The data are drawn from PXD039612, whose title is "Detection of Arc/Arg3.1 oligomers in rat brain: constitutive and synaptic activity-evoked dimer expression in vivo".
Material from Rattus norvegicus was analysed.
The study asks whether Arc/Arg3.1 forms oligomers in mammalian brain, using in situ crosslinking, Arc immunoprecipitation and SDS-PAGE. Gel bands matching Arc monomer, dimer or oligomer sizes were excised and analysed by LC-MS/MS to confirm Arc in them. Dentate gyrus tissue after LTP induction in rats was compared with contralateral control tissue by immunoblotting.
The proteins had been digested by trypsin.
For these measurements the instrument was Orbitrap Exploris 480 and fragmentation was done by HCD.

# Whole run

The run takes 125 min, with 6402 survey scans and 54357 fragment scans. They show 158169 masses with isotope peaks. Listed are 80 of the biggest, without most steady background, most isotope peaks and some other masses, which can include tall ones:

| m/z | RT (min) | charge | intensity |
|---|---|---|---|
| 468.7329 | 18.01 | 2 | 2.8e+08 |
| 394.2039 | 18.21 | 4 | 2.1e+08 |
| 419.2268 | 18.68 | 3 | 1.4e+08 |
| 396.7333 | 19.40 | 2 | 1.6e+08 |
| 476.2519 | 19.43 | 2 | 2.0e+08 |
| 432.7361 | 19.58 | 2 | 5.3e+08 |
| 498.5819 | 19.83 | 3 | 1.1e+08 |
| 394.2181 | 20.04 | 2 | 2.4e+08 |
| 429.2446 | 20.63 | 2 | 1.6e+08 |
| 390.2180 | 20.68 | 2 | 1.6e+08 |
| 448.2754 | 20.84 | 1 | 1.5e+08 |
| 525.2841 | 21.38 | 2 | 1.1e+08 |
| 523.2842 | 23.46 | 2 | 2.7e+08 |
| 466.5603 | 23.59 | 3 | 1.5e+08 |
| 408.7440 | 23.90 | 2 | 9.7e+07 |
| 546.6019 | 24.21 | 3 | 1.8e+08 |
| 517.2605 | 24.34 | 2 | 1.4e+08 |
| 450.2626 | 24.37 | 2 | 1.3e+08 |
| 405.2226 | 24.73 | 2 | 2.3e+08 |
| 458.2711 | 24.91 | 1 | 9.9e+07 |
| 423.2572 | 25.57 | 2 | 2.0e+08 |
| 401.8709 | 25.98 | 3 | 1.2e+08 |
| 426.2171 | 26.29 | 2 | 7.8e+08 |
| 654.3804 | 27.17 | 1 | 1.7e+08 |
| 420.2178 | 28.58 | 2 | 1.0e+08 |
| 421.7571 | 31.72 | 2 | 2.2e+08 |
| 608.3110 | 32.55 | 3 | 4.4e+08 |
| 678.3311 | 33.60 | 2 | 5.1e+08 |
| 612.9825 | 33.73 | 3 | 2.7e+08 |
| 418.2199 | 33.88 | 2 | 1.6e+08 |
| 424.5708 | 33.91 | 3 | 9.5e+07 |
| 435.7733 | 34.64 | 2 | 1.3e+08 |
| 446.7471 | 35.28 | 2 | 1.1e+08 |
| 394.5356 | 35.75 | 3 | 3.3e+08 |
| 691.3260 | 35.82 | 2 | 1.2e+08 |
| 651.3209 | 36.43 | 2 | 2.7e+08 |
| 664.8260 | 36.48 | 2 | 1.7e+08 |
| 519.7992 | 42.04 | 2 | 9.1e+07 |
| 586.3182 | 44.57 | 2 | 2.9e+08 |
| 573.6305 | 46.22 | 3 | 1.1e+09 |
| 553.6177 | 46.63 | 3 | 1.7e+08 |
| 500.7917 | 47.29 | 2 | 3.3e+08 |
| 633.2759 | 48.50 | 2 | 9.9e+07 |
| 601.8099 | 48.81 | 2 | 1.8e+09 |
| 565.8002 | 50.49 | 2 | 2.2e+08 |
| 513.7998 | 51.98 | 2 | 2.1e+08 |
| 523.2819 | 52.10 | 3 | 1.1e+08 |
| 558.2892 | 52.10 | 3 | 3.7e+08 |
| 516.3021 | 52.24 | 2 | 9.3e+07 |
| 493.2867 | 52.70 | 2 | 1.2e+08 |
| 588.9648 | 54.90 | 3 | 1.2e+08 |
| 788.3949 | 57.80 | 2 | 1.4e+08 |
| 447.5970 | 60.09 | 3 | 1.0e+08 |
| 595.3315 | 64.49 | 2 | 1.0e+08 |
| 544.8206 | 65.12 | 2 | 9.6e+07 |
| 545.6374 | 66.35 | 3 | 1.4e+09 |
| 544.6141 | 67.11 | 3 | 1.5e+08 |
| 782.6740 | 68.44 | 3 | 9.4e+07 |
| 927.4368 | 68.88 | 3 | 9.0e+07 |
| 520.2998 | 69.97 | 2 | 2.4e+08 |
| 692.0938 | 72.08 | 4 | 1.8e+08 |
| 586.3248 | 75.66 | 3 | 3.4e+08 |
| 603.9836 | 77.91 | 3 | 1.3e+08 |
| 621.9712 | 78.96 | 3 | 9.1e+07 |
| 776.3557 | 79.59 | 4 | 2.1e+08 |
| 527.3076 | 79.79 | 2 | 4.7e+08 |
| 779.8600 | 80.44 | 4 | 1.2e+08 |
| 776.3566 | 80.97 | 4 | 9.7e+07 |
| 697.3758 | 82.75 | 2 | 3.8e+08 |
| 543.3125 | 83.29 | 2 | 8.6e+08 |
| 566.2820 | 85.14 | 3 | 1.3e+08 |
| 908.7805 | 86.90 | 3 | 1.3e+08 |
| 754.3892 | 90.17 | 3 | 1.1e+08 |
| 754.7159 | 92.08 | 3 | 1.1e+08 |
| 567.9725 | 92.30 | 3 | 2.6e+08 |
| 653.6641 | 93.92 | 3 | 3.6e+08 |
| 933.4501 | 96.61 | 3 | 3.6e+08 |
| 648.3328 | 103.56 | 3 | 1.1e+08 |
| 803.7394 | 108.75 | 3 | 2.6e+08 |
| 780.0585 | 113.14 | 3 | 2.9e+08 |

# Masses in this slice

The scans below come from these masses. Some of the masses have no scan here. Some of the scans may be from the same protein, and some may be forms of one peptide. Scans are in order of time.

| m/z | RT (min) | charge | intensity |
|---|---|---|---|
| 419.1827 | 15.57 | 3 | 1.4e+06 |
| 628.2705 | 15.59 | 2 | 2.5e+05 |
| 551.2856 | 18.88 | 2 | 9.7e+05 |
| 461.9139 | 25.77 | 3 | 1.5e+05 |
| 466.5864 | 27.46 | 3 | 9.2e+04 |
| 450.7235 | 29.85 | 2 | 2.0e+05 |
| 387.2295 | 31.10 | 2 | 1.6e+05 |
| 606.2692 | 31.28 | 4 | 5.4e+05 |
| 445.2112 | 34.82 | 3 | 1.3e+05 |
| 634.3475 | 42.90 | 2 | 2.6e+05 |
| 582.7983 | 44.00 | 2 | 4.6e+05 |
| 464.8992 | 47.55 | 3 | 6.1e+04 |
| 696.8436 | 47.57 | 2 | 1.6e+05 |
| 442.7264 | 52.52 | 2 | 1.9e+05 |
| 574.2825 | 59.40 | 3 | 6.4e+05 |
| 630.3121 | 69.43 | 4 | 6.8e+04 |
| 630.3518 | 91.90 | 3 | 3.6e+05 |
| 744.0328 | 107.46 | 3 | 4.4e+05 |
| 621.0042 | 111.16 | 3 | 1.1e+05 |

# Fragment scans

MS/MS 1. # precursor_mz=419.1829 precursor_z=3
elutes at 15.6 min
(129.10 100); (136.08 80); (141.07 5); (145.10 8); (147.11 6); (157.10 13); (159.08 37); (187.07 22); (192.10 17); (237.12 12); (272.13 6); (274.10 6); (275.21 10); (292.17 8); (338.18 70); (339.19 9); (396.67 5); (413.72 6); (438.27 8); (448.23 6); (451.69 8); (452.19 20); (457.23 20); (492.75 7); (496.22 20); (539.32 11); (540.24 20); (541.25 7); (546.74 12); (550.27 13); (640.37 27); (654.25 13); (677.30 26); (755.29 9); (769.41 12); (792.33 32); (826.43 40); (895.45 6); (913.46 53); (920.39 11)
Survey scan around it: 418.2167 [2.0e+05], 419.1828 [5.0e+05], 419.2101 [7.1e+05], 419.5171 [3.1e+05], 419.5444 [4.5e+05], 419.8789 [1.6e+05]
Matched peaks: 338.18 [y2 +YR] | 540.24 [y4 +SD] | 677.30 [y5 +H] | 792.33 [y6 +D] | 396.67 [y6 2+] | 920.39 [y7 +Q] | 496.22 [y8 2+ +A] | 546.74 [y9 2+ +T] | 451.69 [y7-H2O 2+] | 452.19 [y7-NH3 2+] | 237.12 [a2] | 136.08 [imm. Y]
Candidate: YTAQDHSDYR
Confidence: 99%
Alternative assignments: none in contention
From: Rho guanine nucleotide exchange factor 9 (Arhgef9, Q9QX73)

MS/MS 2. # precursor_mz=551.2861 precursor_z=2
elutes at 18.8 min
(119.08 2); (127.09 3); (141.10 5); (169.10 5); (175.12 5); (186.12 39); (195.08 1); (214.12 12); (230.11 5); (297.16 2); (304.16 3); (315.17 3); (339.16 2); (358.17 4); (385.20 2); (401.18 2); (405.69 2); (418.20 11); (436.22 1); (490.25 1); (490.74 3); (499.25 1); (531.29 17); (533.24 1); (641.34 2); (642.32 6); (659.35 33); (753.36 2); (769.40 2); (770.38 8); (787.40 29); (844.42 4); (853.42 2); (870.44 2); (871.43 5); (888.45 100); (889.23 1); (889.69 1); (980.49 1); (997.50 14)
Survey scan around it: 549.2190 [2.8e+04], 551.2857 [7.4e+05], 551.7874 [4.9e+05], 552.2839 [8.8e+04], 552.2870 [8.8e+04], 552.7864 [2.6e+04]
Matched peaks: 175.12 [y1 +R] | 304.16 [y2 +E] | 418.20 [y3 +N] | 531.29 [y4 +I] | 659.35 [y5 +Q] | 787.40 [y6 +Q] | 888.45 [y7 +T] | 214.12 [b2 +NV] | 315.17 [b3 +T] | 401.18 [y3-NH3] | 641.34 [y5-H2O] | 642.32 [y5-NH3] | 769.40 [y6-H2O] | 770.38 [y6-NH3] | 385.20 [y6-H2O 2+] | 870.44 [y7-H2O] | 871.43 [y7-NH3] | 436.22 [y7-NH3 2+] | 297.16 [b3-H2O] | 186.12 [a2] | 230.11 [TQ internal] | 358.17 [TQQ internal]
Candidate: NVTQQINER
Confidence: 99%
Alternative assignments: none in contention
From: Rho guanine nucleotide exchange factor 9 (Arhgef9, Q9QX73)

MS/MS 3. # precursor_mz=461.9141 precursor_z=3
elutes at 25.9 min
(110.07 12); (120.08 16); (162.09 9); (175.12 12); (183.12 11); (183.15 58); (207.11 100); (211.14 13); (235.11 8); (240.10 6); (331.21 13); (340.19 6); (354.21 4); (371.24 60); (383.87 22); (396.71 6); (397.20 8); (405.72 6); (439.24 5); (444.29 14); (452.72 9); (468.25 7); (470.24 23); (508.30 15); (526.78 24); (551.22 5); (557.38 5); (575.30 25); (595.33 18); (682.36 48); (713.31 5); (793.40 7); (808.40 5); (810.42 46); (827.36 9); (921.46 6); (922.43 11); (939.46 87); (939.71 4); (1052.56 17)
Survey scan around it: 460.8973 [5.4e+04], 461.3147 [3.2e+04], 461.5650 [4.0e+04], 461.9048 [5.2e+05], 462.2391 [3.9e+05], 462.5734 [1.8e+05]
Matched peaks: 175.12 [y1 +R] | 331.21 [y3 +GV] | 444.29 [y4 +L] | 557.38 [y5 +L] | 439.24 [b4] | 713.31 [b7 +C[Carbamidomethyl]GG] | 827.36 [b8 +N] | 922.43 [b9-H2O]
Candidate: ARPNC[Carbamidomethyl]GGNLLGVR
Confidence: 90%
Alternative assignments: none in contention
From: Aggrecan core protein (Acan, P07897)
Likely also present: SFPIEQSSHPVR, 3+, precursor 461.90. Ions: 235.11 [b2] | 371.24 [y3] | 508.30 [y4] | 595.33 [y5] | 682.36 [y6] | 810.42 [y7] | 939.46 [y8]

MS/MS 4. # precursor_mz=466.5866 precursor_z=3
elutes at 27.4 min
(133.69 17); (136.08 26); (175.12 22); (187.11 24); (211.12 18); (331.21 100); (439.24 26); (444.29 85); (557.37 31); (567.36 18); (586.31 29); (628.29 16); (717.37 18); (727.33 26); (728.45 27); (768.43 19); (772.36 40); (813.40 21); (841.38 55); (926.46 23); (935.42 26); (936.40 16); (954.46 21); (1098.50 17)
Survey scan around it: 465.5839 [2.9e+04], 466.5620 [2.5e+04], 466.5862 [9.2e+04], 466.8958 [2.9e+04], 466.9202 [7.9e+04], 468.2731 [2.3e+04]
Relative to scan 3, the neutral mass is about 14.02 Da heavier. Recurring here: scan 3's b4, y1, y3, y4 and y5. Shifted by that mass: that scan's b7 to 727.33, b8 to 841.38.
Matched peaks: 175.12 [y1 +R] | 331.21 [y3 +GV] | 444.29 [y4 +L] | 557.37 [y5 +L] | 728.45 [y7 +GN] | 439.24 [b4] | 727.33 [b7 +C[Propionamide]GG] | 841.38 [b8 +N] | 954.46 [b9 +L] | 768.43 [y8-NH3] | 211.12 [b2-NH3] | 926.46 [a9]
Candidate: ARPNC[Propionamide]GGNLLGVR
Confidence: 70%
Alternative assignments: none in contention
From: Aggrecan core protein (Acan, P07897), if the peptide is right

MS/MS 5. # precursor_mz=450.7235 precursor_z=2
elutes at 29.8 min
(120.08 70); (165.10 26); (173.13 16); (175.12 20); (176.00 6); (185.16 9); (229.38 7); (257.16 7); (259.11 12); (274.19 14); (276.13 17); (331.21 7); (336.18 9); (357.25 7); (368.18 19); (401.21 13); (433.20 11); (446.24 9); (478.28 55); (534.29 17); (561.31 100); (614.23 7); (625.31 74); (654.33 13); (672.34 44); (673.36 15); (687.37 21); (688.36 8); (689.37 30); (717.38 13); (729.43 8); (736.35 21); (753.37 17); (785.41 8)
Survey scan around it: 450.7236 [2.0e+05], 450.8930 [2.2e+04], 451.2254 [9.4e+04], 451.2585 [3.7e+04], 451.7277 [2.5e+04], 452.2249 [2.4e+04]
Matched peaks: 175.12 [y1 +R] | 274.19 [y2 +V] | 478.28 [y4 +GF] | 625.31 [y5 +M[Oxidation]] | 753.37 [y6 +Q] | 276.13 [b2 +FQ] | 257.16 [y2-NH3] | 561.31 [y5-CH4SO] | 689.37 [y6-CH4SO] | 736.35 [y6-NH3] | 259.11 [b2-NH3] | 120.08 [imm. F]
Candidate: FQM[Oxidation]GFVR
Confidence: 99%
Alternative assignments: none in contention
From: Rho guanine nucleotide exchange factor 9 (Arhgef9, Q9QX73)

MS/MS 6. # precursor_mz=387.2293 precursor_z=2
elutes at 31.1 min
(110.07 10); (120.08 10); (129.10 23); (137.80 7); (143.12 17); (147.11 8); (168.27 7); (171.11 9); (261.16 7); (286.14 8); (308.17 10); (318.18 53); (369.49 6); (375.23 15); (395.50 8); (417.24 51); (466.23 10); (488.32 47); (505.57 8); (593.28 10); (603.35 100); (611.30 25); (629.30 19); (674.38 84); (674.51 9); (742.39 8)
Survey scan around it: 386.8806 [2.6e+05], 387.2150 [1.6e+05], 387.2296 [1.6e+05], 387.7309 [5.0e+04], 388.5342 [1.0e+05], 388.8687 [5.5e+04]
Matched peaks: 375.23 [y3 +LSR] | 488.32 [y4 +L] | 603.35 [y5 +D] | 674.38 [y6 +A] | 171.11 [b2 +VA] | 286.14 [b3 +D] | 143.12 [a2]
Candidate: VADLLSR
Confidence: 90%
Alternative assignments: none in contention
From: Protocadherin gamma-C5 (Pcdhgc5, C6JUM5)

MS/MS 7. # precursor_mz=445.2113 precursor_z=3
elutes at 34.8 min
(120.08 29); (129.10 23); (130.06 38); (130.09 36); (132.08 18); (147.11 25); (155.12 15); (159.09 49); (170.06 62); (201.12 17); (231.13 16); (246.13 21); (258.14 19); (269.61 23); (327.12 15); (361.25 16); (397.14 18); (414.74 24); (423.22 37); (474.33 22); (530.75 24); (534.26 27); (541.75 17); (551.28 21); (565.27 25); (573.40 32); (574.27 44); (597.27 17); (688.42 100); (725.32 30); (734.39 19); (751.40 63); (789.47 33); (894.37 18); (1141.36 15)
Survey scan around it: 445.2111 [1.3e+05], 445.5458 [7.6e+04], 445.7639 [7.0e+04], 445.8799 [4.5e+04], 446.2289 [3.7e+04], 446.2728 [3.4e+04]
Matched peaks: 147.11 [y1 +K] | 423.22 [y3 +FE] | 551.28 [y4 +Q] | 751.40 [y6 +SL] | 530.75 [y9 2+ +DGH] | 574.27 [y10 2+ +S] | 129.10 [y1-H2O] | 130.09 [y1-NH3] | 258.14 [y2-H2O] | 534.26 [y4-NH3] | 565.27 [y10-H2O 2+] | 894.37 [b8-NH3] | 246.13 [a2] | 201.12 [SL internal] | 120.08 [imm. F] | 159.09 [imm. W]
Candidate: WSDGHSLQFEK
Confidence: 99%
Alternative assignments: none in contention
From: Aggrecan core protein (Acan, P07897)
Likely also present: TTDVLTIK, 2+, precursor 445.76. Ions: 474.33 [y4] | 573.40 [y5] | 688.42 [y6] | 789.47 [y7]

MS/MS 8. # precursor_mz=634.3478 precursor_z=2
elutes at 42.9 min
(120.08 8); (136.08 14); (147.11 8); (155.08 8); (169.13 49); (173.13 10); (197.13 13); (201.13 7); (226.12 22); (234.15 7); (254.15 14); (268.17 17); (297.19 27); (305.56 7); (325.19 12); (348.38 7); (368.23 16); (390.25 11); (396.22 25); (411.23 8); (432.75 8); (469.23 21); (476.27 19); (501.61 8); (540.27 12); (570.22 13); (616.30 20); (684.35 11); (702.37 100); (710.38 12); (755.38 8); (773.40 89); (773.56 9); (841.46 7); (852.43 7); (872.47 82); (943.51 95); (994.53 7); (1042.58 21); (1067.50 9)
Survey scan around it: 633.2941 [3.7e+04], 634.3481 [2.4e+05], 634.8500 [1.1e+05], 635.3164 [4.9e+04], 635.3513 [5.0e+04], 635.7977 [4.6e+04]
Matched peaks: 147.11 [y1 +K] | 234.15 [y2 +S] | 476.27 [y4 +LE] | 702.37 [y6 +PE] | 773.40 [y7 +A] | 872.47 [y8 +V] | 943.51 [y9 +A] | 1042.58 [y10 +V] | 226.12 [b3 +AGP] | 325.19 [b4 +V] | 396.22 [b5 +A] | 684.35 [y6-H2O] | 297.19 [a4] | 368.23 [a5] | 155.08 [GP internal] | 169.13 [PV-CO internal] | 197.13 [PV internal] | 254.15 [GPV internal] | 268.17 [PVA internal] | 469.23 [PELE internal]
Candidate: AGPVAVAPELESK
Confidence: 99%
Alternative assignments: none in contention
From: Amino acid transporter (Slc1a4, A6JQ21)

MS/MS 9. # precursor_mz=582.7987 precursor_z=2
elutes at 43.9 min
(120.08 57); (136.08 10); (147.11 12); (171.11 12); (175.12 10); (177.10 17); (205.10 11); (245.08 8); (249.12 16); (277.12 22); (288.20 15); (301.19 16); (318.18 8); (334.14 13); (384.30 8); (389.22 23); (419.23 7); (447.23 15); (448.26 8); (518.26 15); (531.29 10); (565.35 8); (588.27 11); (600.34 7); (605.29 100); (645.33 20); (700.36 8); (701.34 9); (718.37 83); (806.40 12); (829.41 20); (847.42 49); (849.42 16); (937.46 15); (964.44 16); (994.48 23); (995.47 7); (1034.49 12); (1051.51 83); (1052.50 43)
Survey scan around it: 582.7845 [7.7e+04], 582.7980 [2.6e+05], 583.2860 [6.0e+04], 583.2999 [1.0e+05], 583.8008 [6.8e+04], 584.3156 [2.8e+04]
Matched peaks: 147.11 [y1 +K] | 389.22 [y3 +NQ] | 518.26 [y4 +E] | 605.29 [y5 +S] | 718.37 [y6 +I] | 847.42 [y7 +E] | 994.48 [y8 +F] | 1051.51 [y9 +G] | 171.11 [b2 +IG] | 318.18 [b3 +F] | 447.23 [b4 +E] | 588.27 [y5-NH3] | 700.36 [y6-H2O] | 701.34 [y6-NH3] | 829.41 [y7-H2O] | 1034.49 [y9-NH3] | 419.23 [a4] | 177.10 [GF-CO internal] | 205.10 [GF internal] | 249.12 [FE-CO internal] | 277.12 [FE internal] | 334.14 [GFE internal] | 120.08 [imm. F]
Candidate: IGFEISENQK
Confidence: 99%
Alternative assignments: none in contention
From: Rho guanine nucleotide exchange factor 9 (Arhgef9, Q9QX73)

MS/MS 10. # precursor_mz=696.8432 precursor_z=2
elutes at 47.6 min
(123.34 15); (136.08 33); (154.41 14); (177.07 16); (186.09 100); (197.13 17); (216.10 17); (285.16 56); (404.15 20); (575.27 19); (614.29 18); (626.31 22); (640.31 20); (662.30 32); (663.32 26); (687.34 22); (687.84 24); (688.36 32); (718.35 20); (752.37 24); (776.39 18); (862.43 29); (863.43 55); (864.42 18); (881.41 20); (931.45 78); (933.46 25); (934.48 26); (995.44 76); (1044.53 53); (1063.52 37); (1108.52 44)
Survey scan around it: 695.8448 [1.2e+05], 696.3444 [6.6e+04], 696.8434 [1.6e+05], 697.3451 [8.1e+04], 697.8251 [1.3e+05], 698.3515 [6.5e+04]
Matched peaks: 752.37 [y6] | 881.41 [y7 +E] | 995.44 [y8 +N] | 1108.52 [y9 +I] | 186.09 [b2 +AN] | 285.16 [b3 +V] | 931.45 [y8-CH4SO] | 1044.53 [y9-CH4SO] | 687.84 [p-H2O 2+]
Candidate: ANVINEIM[Oxidation]STER
Confidence: 90%
Alternative assignments: none in contention
From: Rho guanine nucleotide exchange factor 9 (Arhgef9, Q9QX73)

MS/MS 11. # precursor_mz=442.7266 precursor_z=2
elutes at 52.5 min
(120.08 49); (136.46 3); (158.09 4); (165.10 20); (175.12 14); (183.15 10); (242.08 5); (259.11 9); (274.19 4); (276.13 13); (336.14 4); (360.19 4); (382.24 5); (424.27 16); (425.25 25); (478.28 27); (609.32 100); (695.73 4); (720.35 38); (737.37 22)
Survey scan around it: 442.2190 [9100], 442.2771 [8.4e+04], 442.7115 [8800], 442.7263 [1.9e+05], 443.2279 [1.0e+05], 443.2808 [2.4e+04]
Against scan 5, the neutral mass is about 15.99 Da lighter. Recurring here: scan 5's b2, y1, y2 and y4. Moved by the same mass: that scan's y5 to 609.32, y6 to 737.37.
Matched peaks: 175.12 [y1 +R] | 274.19 [y2 +V] | 478.28 [y4 +GF] | 609.32 [y5 +M] | 737.37 [y6 +Q] | 276.13 [b2 +FQ] | 158.09 [y1-NH3] | 720.35 [y6-NH3] | 259.11 [b2-NH3] | 336.14 [MGF internal] | 120.08 [imm. F]
Candidate: FQMGFVR
Confidence: 99%
Alternative assignments: none in contention
From: Rho guanine nucleotide exchange factor 9 (Arhgef9, Q9QX73)

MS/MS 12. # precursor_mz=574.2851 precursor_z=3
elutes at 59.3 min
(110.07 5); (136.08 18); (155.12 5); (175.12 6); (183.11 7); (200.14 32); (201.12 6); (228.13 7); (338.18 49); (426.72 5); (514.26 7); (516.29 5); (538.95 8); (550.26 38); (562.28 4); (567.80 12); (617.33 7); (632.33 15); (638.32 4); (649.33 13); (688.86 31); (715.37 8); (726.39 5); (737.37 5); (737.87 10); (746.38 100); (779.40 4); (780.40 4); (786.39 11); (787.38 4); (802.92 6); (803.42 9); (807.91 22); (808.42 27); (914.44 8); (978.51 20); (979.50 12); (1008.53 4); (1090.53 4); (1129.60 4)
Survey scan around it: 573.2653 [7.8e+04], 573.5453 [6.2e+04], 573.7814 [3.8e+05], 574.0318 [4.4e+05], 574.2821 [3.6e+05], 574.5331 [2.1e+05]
Matched peaks: 175.12 [y1 +R] | 338.18 [y2 +Y] | 550.26 [y4 +PD] | 649.33 [y5 +V] | 786.39 [y6 +H] | 914.44 [y7 +Q] | 514.26 [y8 2+ +L] | 638.32 [y10 2+ +FT] | 779.40 [y13 2+ +GPQ] | 110.07 [imm. H] | 136.08 [imm. Y]
Candidate: YGPQFTLQHVPDYR
Confidence: 99%
Alternative assignments: none in contention
From: Protocadherin gamma-C5 (Pcdhgc5, C6JUM5)

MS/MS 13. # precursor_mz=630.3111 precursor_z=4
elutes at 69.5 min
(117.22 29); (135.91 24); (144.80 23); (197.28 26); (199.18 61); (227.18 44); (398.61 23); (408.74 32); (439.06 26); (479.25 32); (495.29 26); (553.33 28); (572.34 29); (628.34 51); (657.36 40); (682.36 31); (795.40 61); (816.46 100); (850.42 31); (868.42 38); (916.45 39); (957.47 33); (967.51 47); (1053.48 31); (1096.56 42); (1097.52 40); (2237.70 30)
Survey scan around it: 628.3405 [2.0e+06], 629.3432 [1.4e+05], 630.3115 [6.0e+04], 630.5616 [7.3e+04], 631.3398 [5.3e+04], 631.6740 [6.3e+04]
Matched peaks: 553.33 [y4] | 682.36 [y5 +E] | 967.51 [y7 +WV] | 1096.56 [y8 +E] | 795.40 [y12 2+] | 916.45 [y14 2+ +NQ] | 1053.48 [y16 2+ +C[Carbamidomethyl]N] | 227.18 [b2 +IL] | 850.42 [y13-H2O 2+] | 199.18 [a2]
Candidate: ILVSC[Carbamidomethyl]NNQQDLHEWVEHLQR
Confidence: 90%
Alternative assignments: none in contention
From: Rho guanine nucleotide exchange factor 7 (Arhgef7, O55043)

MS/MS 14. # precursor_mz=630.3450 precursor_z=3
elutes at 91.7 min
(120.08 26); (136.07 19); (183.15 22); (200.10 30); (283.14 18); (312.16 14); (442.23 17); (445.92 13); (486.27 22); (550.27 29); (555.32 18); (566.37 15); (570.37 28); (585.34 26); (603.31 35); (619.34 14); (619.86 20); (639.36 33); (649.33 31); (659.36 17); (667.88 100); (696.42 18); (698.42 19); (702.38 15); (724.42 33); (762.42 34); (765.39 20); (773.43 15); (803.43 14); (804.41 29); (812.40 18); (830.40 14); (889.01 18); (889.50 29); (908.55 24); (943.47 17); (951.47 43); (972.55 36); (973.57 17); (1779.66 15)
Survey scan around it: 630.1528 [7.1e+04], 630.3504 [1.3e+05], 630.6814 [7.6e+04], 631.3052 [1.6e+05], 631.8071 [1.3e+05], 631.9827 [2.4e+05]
Matched peaks: 550.27 [y5] | 649.33 [y6 +V] | 762.42 [y7 +L] | 972.55 [y9 +PL] | 200.10 [b2 +AQ] | 442.23 [b4 +LE] | 555.32 [b5 +L] | 702.38 [b6 +F] | 486.27 [y5-CH4SO] | 585.34 [y6-CH4SO] | 698.42 [y7-CH4SO] | 908.55 [y9-CH4SO] | 120.08 [imm. F]
Candidate: AQLELFSQPLLVANAM[Oxidation]K
Confidence: 99%
Alternative assignments: none in contention
From: Hyccin PI4KA lipid kinase complex subunit 2 (Hycc2, A0ABK0LQQ4)

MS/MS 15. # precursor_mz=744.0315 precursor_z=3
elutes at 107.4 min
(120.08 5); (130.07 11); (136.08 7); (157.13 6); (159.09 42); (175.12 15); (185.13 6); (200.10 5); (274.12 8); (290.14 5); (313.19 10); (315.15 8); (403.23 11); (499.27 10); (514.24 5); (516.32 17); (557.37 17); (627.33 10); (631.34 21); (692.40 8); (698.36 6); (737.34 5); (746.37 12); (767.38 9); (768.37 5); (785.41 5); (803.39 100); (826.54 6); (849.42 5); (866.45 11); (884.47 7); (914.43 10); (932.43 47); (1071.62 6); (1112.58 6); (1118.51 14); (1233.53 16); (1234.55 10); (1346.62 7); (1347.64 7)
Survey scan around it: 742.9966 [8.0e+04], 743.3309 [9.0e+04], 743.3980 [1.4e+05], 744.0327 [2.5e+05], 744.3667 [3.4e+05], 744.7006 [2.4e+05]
Matched peaks: 175.12 [y1 +R] | 290.14 [y2 +D] | 403.23 [y3 +L] | 516.32 [y4 +I] | 631.34 [y5 +D] | 746.37 [y6 +D] | 803.39 [y7 +G] | 932.43 [y8 +E] | 1118.51 [y9 +W] | 1233.53 [y10 +D] | 1346.62 [y11 +L] | 185.13 [b2 +IA] | 313.19 [b3 +Q] | 499.27 [b4 +W] | 627.33 [b5 +Q] | 698.36 [b6 +A] | 785.41 [b7 +S] | 884.47 [b8 +V] | 1112.58 [b10 +LD] | 914.43 [y8-H2O] | 767.38 [b7-H2O] | 768.37 [b7-NH3] | 866.45 [b8-H2O] | 157.13 [a2] | 200.10 [AQ internal] | 315.15 [QW internal] | 514.24 [AQWQ internal] | 159.09 [imm. W]
Candidate: IAQWQASVLDWEGDDILDR
Confidence: 99%
Alternative assignments: none in contention
From: Rho guanine nucleotide exchange factor 9 (Arhgef9, Q9QX73)

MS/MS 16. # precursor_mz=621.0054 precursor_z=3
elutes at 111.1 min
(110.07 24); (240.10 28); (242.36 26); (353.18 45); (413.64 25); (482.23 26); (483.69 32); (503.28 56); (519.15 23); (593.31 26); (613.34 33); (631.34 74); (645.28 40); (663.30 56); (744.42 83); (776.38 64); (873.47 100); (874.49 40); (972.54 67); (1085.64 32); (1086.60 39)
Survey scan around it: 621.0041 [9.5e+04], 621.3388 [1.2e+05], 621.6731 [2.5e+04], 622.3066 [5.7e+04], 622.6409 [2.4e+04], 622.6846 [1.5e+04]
Matched peaks: 503.28 [y4] | 631.34 [y5 +Q] | 744.42 [y6 +L] | 873.47 [y7 +E] | 972.54 [y8 +V] | 1085.64 [y9 +I] | 663.30 [b5] | 776.38 [b6 +I] | 240.10 [b2-H2O] | 353.18 [b3-H2O] | 482.23 [b4-H2O] | 645.28 [b5-H2O]
Candidate: EQLEYIIVELQDQLK
Confidence: 99%
Alternative assignments: none in contention
From: RUN domain-containing protein 3B (Rundc3b, Q3B7K9)

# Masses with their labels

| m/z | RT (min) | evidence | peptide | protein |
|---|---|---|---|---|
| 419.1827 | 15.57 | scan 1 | YTAQDHSDYR | Arhgef9 |
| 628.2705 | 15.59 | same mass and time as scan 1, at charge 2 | YTAQDHSDYR | Arhgef9 |
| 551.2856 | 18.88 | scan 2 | NVTQQINER | Arhgef9 |
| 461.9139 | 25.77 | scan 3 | ARPNC[Carbamidomethyl]GGNLLGVR | Acan |
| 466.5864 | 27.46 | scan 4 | ARPNC[Propionamide]GGNLLGVR (uncertain) | Acan, if the peptide is right |
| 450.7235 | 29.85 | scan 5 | FQM[Oxidation]GFVR | Arhgef9 |
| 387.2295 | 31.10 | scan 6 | VADLLSR | Pcdhgc5 |
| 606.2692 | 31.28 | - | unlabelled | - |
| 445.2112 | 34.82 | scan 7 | WSDGHSLQFEK | Acan |
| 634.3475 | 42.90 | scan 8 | AGPVAVAPELESK | Slc1a4 |
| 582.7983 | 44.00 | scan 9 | IGFEISENQK | Arhgef9 |
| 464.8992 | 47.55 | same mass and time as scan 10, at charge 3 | ANVINEIM[Oxidation]STER | Arhgef9 |
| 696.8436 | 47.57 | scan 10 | ANVINEIM[Oxidation]STER | Arhgef9 |
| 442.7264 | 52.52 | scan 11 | FQMGFVR | Arhgef9 |
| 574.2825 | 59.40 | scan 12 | YGPQFTLQHVPDYR | Pcdhgc5 |
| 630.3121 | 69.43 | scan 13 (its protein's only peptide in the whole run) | ILVSC[Carbamidomethyl]NNQQDLHEWVEHLQR | Arhgef7 (rests on one peptide) |
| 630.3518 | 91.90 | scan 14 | AQLELFSQPLLVANAM[Oxidation]K | Hycc2 |
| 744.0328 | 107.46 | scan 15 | IAQWQASVLDWEGDDILDR | Arhgef9 |
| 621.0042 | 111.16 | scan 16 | EQLEYIIVELQDQLK | Rundc3b |

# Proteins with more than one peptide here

- Scans 1, 2, 5, 9, 10, 11 and 15: 6 peptides of Rho guanine nucleotide exchange factor 9 (Arhgef9, Q9QX73). These scans cover residues 112-123, 165-171, 266-275, 286-294, 304-322 and 440-449 of its 493 residues.
- Scans 3 and 7: 2 peptides of Aggrecan core protein (Acan, P07897). These scans cover residues 314-326 and 1984-1994 of its 2124 residues. Scan 4 may belong here too.
- Scans 6 and 12: 2 peptides of Protocadherin gamma-C5 (Pcdhgc5, C6JUM5). These scans cover residues 56-62 and 891-904 of its 944 residues.